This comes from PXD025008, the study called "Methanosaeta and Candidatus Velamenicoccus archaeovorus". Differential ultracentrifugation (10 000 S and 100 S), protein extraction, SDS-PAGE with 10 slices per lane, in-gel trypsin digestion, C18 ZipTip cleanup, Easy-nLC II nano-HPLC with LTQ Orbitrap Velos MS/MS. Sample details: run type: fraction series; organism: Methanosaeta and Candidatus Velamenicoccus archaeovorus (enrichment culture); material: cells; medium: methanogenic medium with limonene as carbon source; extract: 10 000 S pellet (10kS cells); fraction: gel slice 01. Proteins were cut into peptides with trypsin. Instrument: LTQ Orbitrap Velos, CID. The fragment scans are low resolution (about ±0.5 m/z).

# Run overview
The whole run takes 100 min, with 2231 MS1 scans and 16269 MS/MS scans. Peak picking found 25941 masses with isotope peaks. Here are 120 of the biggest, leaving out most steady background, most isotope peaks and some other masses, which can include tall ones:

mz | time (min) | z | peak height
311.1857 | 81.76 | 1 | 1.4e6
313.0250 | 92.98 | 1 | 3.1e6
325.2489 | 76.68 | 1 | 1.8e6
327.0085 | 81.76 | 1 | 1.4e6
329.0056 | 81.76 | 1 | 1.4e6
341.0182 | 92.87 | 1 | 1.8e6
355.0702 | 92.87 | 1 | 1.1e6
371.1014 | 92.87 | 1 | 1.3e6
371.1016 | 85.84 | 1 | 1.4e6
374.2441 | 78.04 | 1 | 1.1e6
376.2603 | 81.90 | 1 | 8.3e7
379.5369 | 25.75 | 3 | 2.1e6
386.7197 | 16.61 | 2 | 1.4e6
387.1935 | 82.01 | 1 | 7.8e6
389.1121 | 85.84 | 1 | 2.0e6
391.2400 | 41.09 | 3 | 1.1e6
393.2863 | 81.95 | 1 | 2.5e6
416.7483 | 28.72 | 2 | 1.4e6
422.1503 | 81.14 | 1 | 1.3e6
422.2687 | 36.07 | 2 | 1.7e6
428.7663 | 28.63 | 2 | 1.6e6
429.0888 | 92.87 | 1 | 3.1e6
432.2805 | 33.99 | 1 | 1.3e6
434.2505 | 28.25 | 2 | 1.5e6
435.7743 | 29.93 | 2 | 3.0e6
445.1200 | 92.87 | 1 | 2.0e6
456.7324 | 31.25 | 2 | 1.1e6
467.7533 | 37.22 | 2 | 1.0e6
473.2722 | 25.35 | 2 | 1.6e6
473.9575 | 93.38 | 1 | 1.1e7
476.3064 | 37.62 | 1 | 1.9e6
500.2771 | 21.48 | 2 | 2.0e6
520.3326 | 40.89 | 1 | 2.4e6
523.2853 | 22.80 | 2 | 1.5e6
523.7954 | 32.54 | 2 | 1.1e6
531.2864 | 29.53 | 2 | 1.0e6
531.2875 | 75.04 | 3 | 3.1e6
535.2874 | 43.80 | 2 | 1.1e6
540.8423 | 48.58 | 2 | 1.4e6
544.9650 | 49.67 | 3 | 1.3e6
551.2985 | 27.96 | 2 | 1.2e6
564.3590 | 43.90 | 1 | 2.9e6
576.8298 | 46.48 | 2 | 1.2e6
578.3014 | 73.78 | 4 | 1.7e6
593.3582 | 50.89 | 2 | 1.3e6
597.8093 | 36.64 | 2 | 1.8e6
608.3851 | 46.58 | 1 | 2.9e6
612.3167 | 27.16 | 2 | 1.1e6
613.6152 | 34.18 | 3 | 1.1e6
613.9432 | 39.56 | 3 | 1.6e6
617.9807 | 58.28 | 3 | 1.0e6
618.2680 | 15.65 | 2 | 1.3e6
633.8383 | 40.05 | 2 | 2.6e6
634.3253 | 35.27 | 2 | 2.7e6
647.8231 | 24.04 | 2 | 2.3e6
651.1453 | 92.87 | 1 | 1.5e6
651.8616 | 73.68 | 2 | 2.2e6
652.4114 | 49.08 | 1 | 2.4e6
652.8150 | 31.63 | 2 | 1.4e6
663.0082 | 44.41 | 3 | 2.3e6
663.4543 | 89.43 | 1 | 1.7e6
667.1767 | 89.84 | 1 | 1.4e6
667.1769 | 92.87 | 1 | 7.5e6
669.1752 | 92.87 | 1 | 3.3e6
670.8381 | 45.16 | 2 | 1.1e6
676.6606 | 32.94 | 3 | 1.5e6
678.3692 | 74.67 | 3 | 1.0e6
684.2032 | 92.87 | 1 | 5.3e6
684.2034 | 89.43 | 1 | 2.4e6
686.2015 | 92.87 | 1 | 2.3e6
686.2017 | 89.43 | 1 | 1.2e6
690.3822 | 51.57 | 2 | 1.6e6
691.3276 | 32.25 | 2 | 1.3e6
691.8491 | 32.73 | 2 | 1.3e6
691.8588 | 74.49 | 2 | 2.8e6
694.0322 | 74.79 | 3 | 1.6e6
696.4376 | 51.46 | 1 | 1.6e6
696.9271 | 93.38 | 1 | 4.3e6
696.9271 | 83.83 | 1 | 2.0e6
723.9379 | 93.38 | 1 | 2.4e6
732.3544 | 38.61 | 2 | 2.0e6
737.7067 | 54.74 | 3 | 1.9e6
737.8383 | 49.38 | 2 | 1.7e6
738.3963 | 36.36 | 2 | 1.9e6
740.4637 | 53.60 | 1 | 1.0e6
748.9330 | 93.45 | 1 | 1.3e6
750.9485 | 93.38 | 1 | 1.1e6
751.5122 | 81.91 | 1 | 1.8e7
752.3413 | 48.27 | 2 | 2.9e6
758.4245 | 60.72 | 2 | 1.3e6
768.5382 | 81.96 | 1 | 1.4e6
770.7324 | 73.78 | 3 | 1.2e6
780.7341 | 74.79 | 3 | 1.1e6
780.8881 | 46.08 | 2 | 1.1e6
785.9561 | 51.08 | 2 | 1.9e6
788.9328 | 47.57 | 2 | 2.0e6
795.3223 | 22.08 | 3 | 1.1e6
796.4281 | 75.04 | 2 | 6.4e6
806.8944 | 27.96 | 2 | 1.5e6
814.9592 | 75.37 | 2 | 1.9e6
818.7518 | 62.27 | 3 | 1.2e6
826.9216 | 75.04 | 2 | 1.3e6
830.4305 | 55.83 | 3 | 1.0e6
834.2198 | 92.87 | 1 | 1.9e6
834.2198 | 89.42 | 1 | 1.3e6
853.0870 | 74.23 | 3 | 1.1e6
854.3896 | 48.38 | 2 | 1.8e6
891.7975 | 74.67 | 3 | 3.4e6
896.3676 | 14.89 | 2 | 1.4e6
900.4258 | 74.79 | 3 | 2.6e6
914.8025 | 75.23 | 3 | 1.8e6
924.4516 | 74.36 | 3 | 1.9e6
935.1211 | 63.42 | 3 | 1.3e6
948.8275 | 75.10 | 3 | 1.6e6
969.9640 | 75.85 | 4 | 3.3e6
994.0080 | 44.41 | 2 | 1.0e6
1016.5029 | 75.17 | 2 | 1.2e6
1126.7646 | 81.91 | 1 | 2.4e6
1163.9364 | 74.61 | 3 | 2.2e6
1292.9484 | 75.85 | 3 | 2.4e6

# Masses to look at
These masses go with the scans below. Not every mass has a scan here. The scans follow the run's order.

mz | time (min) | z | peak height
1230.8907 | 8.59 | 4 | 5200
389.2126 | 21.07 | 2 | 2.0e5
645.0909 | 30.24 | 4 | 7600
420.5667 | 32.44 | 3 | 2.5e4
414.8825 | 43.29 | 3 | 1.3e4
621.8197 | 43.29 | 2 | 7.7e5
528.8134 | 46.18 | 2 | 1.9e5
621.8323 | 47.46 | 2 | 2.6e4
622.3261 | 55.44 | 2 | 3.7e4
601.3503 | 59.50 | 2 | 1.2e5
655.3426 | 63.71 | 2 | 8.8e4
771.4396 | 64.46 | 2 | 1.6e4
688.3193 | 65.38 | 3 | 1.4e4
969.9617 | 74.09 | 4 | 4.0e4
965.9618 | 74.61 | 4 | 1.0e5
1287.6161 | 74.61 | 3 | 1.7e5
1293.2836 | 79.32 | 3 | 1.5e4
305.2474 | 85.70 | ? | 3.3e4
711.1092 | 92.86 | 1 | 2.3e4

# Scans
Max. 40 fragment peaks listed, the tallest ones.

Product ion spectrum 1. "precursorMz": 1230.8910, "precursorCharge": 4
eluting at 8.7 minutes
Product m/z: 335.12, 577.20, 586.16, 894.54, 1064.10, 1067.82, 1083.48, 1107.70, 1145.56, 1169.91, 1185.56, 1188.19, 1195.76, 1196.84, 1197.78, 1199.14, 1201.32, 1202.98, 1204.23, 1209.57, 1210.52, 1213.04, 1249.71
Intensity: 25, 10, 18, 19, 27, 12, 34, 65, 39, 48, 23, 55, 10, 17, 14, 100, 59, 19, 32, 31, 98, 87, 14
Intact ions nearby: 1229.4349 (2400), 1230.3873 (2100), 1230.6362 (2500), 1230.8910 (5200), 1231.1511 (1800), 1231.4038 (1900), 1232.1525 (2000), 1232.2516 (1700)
Candidate peptides: unidentified

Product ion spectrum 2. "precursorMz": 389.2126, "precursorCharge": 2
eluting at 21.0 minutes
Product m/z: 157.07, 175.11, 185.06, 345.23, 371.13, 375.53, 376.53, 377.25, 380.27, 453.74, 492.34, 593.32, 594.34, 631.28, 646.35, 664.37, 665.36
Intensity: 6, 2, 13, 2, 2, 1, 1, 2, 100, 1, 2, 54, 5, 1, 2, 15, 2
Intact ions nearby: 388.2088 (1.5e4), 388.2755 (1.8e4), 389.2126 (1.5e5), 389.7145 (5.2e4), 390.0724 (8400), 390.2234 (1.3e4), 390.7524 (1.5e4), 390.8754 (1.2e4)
Candidate peptides:
#1 IATDMVK | 0.99
Fragment annotation:
- a2, 157.07
- b2, 185.06
- y3, 377.25
- precursor-H2O 2+, 380.27
- y5, 593.32
- y5 isotope, 594.34
- y6-H2O, 646.35
- y6, 664.37
- y6 isotope, 665.36

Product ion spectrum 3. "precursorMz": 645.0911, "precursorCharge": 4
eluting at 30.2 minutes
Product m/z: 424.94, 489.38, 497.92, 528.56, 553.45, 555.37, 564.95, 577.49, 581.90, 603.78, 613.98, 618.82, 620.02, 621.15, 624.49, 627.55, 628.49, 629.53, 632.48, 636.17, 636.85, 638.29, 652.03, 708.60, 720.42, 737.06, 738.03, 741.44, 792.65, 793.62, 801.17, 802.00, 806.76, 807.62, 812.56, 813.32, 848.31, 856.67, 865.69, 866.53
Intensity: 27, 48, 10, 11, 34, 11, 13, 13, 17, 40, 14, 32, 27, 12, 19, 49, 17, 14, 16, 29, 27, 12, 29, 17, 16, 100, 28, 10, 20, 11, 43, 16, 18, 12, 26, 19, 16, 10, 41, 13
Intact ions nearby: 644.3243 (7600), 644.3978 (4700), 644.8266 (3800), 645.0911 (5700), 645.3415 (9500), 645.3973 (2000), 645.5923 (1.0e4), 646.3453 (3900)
Candidate peptides:
#1 AAGRPPVAQEQGIPLQDM[Oxidation]KVEQAK | 0.90
Fragment annotation:
- b9 2+, 424.94
- b10 2+, 489.38
- b11 2+, 553.45
- b12 2+, 581.90
- y11 2+, 652.03
- y12 2+, 708.60
- b8, 720.42
- y13 2+, 737.06
- y14 2+, 801.17
- y15 2+, 865.69

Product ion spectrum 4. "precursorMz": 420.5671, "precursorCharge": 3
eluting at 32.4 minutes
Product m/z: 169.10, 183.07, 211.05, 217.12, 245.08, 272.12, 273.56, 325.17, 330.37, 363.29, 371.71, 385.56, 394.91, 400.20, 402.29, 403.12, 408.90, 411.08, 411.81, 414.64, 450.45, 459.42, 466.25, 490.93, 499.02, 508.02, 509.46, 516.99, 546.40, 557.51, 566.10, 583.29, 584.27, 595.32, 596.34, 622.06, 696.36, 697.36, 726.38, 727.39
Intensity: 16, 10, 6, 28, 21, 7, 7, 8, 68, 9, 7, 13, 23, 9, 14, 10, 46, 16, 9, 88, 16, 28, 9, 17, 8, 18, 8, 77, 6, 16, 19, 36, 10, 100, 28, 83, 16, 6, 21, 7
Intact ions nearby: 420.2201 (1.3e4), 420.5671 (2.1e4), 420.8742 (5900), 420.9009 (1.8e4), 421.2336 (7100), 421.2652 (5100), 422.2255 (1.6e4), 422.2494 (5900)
Candidate peptides:
#1 QVDEEIKSLAK | 0.99
Fragment annotation:
- y5 3+, 183.07
- b2-NH3, 211.05
- y5 2+, 273.56
- b3-H2O, 325.17
- y6 2+, 330.37
- y7 2+, 394.91
- y4-H2O, 400.20
- precursor-H2O 3+, 414.64
- y8-H2O 2+, 450.45
- y8 2+, 459.42
- y9 2+, 516.99
- y5, 546.40
- b10 2+ or y10-H2O 2+, 557.51
- b6-H2O, 696.36
- b6-H2O isotope, 697.36

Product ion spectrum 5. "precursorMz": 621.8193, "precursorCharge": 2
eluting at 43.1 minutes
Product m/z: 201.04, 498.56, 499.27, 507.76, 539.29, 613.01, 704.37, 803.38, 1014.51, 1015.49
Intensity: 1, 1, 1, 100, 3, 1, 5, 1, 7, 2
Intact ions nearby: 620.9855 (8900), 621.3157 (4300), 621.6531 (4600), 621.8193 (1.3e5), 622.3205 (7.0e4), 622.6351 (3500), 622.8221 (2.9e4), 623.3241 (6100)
Candidate peptides:
#1 DIPNVSEEALR | 0.90
Fragment annotation:
- a2, 201.04
- y9 2+, 507.76
- b5, 539.29
- y6, 704.37
- y9, 1014.51
- y9 isotope, 1015.49

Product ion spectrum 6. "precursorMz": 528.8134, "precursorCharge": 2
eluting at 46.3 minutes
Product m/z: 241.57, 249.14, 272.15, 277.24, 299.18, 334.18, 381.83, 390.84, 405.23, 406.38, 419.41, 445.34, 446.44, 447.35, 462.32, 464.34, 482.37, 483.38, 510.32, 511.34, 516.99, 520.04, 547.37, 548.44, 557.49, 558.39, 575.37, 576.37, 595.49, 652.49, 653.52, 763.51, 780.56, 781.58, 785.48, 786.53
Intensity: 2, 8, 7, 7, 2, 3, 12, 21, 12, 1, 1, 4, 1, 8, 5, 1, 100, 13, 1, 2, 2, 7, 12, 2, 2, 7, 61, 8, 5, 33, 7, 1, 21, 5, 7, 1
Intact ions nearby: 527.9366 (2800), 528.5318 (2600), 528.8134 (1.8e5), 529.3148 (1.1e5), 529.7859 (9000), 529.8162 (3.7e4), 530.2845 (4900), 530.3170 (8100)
Candidate peptides:
#1 YLQGIPIPR | 0.99
Fragment annotation:
- a2, 249.14
- y2, 272.15
- b2, 277.24
- y7 2+, 390.84
- b3, 405.23
- b3 isotope, 406.38
- b4-NH3, 445.34
- b4-NH3 isotope, 446.44
- y8 2+, 447.35
- b4, 462.32
- y4, 482.37
- y4 isotope, 483.38
- precursor-H2O 2+, 520.04
- a5, 547.37
- b5-NH3, 558.39
- b5, 575.37
- b5 isotope, 576.37
- y5, 595.49
- y6, 652.49
- y6 isotope, 653.52
- y7, 780.56
- y7 isotope, 781.58
- b7, 785.48
- b7 isotope, 786.53

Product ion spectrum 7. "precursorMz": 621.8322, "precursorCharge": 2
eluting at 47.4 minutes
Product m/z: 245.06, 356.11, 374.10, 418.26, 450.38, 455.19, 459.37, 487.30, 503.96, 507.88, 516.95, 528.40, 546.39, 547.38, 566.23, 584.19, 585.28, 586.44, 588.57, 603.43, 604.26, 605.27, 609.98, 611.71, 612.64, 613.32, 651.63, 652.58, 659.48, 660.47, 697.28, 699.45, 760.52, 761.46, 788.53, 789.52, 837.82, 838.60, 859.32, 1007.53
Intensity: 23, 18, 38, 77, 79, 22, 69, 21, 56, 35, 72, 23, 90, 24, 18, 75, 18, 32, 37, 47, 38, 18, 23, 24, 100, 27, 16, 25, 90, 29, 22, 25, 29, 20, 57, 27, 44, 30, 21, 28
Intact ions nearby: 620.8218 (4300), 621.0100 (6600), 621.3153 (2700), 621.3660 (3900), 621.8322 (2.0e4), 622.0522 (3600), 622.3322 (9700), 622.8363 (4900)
Against scan 4, the neutral mass is about 17.03 Da lighter. Recurring here: that scan's y5, y8 2+ and y9 2+.
Candidate peptides:
#1 [Gln->pyro-Glu]-QVDEEIKSLAK | 0.99
Fragment annotation:
- y4, 418.26
- b4, 455.19
- y8 2+, 459.37
- y9 2+, 516.95
- y5-H2O, 528.40
- y5, 546.39
- y5 isotope, 547.38
- b5-H2O, 566.23
- b5, 584.19
- b5 isotope, 585.28
- precursor-H2O 2+, 612.64
- y6, 659.48
- y6 isotope, 660.47
- b6, 697.28
- y7, 788.53
- y7 isotope, 789.52
- b9-H2O, 1007.53

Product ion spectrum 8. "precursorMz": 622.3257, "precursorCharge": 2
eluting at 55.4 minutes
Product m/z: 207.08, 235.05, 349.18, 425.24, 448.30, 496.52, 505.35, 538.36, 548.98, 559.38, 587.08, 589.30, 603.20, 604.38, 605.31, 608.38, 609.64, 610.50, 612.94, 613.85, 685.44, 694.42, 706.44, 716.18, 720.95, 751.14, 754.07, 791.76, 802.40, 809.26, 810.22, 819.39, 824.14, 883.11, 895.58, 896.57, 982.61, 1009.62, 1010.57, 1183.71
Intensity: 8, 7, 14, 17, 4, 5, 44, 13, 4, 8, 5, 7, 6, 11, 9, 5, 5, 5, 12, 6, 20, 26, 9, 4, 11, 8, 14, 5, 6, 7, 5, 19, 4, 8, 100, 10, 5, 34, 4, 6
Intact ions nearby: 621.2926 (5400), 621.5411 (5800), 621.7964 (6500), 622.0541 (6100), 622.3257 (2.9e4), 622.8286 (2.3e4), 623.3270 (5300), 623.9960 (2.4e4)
Candidate peptides:
#1 AYNPLFIYSR | 0.99
Fragment annotation:
- a2, 207.08
- b2, 235.05
- b3, 349.18
- y3, 425.24
- y7 2+, 448.30
- y8-H2O 2+, 496.52
- y8 2+, 505.35
- y4, 538.36
- b5, 559.38
- y9 2+, 587.08
- y5, 685.44
- b6, 706.44
- b7-NH3, 802.40
- b7, 819.39
- y7, 895.58
- y7 isotope, 896.57
- b8, 982.61
- y8, 1009.62
- y8 isotope, 1010.57

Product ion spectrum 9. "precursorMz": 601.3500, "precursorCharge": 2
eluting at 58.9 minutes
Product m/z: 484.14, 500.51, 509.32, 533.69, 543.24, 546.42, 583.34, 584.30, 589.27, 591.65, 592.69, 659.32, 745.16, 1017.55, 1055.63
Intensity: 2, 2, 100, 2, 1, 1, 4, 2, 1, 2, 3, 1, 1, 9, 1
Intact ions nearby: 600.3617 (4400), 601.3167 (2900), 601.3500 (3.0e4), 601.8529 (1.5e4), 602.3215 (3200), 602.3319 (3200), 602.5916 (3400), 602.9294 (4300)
Candidate peptides:
#1 AIPNFISQALK | 0.90
Fragment annotation:
- y9 2+, 509.32
- b5, 543.24
- y9, 1017.55
- b10, 1055.63

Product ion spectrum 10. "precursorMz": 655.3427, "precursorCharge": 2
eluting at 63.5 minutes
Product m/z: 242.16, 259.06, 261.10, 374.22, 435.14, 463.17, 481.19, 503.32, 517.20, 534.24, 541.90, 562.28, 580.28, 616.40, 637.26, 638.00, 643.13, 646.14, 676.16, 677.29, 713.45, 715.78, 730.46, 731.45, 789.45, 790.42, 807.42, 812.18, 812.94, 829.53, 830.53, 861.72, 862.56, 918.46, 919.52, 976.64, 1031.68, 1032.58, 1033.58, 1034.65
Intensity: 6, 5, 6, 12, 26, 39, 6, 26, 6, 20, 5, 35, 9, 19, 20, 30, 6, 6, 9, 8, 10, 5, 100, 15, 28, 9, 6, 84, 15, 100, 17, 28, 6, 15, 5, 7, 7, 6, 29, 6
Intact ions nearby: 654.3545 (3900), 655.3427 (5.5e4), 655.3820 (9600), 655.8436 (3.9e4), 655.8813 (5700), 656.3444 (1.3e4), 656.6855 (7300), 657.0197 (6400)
Candidate peptides:
#1 EFGFVNLELNK | 0.99
Fragment annotation:
- b2-H2O, 259.06
- y2, 261.10
- y3, 374.22
- b4-H2O, 463.17
- b4, 481.19
- y4, 503.32
- b5-H2O, 562.28
- b5, 580.28
- y5, 616.40
- y6-NH3, 713.45
- y6, 730.46
- y6 isotope, 731.45
- b7-H2O, 789.45
- b7, 807.42
- y7, 829.53
- y7 isotope, 830.53
- b8-H2O, 918.46
- y8, 976.64
- b9-H2O, 1031.68
- y9, 1033.58
- y9 isotope, 1034.65

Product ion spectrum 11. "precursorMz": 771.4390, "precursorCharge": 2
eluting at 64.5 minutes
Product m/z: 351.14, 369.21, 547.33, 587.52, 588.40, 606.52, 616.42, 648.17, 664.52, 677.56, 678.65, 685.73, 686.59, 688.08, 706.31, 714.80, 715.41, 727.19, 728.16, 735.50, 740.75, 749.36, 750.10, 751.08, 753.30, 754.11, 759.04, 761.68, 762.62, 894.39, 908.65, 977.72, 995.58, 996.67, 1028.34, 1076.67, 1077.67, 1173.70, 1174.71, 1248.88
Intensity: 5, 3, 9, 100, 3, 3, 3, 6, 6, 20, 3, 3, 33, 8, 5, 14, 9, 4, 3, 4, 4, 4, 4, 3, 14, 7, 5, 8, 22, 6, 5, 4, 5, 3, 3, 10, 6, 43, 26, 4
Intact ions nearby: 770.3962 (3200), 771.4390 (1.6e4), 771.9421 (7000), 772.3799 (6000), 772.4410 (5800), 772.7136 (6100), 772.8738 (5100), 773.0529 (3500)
Candidate peptides:
#1 IGPTPPAFLTPGVFK | 0.99
Fragment annotation:
- b4-H2O, 351.14
- b4, 369.21
- y5, 547.33
- y11 2+, 587.52
- b7-H2O, 616.42
- y13-H2O 2+, 677.56
- y13 2+, 686.59
- y14 2+, 714.80
- y7, 761.68
- precursor-H2O 2+, 762.62
- b9, 894.39
- y8, 908.65
- b10-H2O, 977.72
- b10, 995.58
- b10 isotope, 996.67
- y10, 1076.67
- y10 isotope, 1077.67
- y11, 1173.70
- y11 isotope, 1174.71
- b13, 1248.88

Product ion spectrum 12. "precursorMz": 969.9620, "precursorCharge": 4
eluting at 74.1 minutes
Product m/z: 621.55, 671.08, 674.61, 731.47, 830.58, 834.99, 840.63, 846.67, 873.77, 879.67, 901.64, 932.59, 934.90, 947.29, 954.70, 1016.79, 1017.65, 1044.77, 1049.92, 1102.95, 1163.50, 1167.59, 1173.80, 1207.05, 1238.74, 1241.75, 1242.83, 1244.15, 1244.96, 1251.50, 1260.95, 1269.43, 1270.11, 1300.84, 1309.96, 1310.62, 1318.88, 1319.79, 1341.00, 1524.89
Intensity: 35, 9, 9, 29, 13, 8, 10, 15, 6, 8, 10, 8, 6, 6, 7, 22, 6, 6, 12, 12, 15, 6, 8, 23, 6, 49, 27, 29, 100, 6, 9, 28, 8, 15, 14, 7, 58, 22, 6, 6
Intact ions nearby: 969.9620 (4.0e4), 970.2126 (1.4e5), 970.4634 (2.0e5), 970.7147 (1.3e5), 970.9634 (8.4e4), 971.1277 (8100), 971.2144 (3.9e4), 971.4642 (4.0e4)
Candidate peptides:
#1 DGSTWTTIATGVSNENKYYDWM[Oxidation]VPQDAVGDSVLIK | 0.90
Fragment annotation:
- y12 2+, 621.55
- y13 2+, 671.08
- y6, 674.61
- y7, 731.47
- y8, 830.58
- y9, 901.64
- b18-H2O 2+, 954.70
- y10, 1016.79
- y10 isotope, 1017.65
- b20 2+, 1102.95
- y32 3+, 1207.05
- y12, 1241.75
- y12 isotope, 1242.83
- b22 2+, 1269.43
- y22 2+, 1300.84
- b23 2+, 1318.88
- y13, 1341.00

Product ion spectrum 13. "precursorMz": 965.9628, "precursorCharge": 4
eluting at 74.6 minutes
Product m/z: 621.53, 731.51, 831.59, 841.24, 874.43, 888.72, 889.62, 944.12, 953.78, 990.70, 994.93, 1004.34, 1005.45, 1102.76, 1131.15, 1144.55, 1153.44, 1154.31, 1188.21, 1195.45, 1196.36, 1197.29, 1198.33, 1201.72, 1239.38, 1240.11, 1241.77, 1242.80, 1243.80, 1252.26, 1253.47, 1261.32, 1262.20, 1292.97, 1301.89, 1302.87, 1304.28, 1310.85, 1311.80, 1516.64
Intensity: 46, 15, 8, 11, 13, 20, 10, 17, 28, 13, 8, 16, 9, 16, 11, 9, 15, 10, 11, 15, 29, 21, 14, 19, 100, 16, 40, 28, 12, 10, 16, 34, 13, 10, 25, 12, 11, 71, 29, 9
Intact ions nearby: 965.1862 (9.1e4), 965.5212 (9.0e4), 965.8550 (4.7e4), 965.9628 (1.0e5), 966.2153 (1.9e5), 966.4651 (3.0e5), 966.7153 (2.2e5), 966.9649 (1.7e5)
Against scan 12, the neutral mass is about 16.00 Da lighter. Recurring here: scan 12's b20 2+, y7, y12 and y12 2+. Moved by the same mass, divided by the ion's charge: that scan's b22 2+ to 1261.32, b23 2+ to 1310.85, y22 2+ to 1292.97.
Candidate peptides:
#1 DGSTWTTIATGVSNENKYYDWMVPQDAVGDSVLIK | 0.90
Fragment annotation:
- y12 2+, 621.53
- y7, 731.51
- b20 2+, 1102.76
- y11, 1144.55
- b21 2+ or y32-H2O 3+, 1195.45
- y12, 1241.77
- y12 isotope, 1242.80
- b22-H2O 2+, 1252.26
- b22 2+, 1261.32
- y22 2+, 1292.97
- b23 2+, 1310.85
- b27 2+, 1516.64

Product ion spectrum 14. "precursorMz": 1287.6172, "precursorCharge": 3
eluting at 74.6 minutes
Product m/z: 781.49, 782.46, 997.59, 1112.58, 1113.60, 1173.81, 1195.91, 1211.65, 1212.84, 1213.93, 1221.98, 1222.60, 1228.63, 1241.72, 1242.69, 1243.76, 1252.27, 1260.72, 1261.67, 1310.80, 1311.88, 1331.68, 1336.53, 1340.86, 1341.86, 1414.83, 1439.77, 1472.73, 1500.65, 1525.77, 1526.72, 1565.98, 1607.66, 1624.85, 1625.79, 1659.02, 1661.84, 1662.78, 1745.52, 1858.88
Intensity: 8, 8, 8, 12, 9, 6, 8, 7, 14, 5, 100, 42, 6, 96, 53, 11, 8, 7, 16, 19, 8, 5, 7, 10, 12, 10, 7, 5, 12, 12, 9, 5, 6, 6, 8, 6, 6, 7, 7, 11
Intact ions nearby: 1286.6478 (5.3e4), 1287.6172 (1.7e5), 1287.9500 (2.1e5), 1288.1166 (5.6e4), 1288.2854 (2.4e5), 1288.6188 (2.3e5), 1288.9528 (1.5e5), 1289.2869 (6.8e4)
Relative to scan 12, this peptide measures about 15.99 Da lighter. The peaks in common include that scan's y12 and y13. Shifted by that mass, divided by the ion's charge: scan 12's b23 2+ to 1310.80.
Candidate peptides:
#1 DGSTWTTIATGVSNENKYYDWMVPQDAVGDSVLIK | 0.60
Fragment annotation:
- y20 3+, 781.49
- y12, 1241.72
- y12 isotope, 1242.69
- b22-H2O 2+, 1252.27
- b23 2+, 1310.80
- y23 2+, 1336.53
- y13, 1340.86
- y27 2+, 1500.65
- b28 2+, 1565.98
- y29 2+, 1607.66

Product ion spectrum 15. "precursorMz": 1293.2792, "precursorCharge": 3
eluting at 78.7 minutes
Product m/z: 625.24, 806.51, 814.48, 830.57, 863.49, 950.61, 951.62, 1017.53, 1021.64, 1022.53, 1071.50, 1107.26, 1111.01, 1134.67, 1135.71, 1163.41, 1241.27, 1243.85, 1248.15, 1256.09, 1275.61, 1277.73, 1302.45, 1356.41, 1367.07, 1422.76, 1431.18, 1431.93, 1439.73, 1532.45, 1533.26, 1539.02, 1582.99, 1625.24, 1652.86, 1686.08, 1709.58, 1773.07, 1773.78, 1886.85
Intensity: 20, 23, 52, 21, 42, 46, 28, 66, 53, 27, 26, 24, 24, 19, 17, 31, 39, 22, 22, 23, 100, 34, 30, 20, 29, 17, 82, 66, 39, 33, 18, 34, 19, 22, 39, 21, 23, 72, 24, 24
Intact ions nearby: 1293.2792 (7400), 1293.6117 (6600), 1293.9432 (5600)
Candidate peptides:
#1 DGSTWTTIATGVSNENKYYDWM[Oxidation]VPQDAVGDSVLIK with an M+1 precursor | 0.30
Fragment annotation:
- y8, 830.57
- y30 3+, 1111.01
- y21 2+, 1243.85
- b13, 1277.73
- b24 2+, 1367.07
- b25 2+, 1431.18

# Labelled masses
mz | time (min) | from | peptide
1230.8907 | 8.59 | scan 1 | unlabelled
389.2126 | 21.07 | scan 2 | IATDMVK
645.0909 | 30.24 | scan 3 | AAGRPPVAQEQGIPLQDM[Oxidation]KVEQAK
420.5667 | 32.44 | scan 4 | QVDEEIKSLAK
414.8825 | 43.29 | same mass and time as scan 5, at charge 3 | DIPNVSEEALR
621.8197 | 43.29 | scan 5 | DIPNVSEEALR
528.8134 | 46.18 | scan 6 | YLQGIPIPR
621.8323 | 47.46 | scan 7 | [Gln->pyro-Glu]-QVDEEIKSLAK
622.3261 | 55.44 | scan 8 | AYNPLFIYSR
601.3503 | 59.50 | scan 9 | AIPNFISQALK
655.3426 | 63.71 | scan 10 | EFGFVNLELNK
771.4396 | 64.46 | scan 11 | IGPTPPAFLTPGVFK
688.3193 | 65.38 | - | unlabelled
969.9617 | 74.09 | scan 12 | DGSTWTTIATGVSNENKYYDWM[Oxidation]VPQDAVGDSVLIK
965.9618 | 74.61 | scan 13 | DGSTWTTIATGVSNENKYYDWMVPQDAVGDSVLIK
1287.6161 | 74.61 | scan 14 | DGSTWTTIATGVSNENKYYDWMVPQDAVGDSVLIK (uncertain)
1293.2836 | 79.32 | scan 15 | DGSTWTTIATGVSNENKYYDWM[Oxidation]VPQDAVGDSVLIK with an M+1 precursor (only a guess)
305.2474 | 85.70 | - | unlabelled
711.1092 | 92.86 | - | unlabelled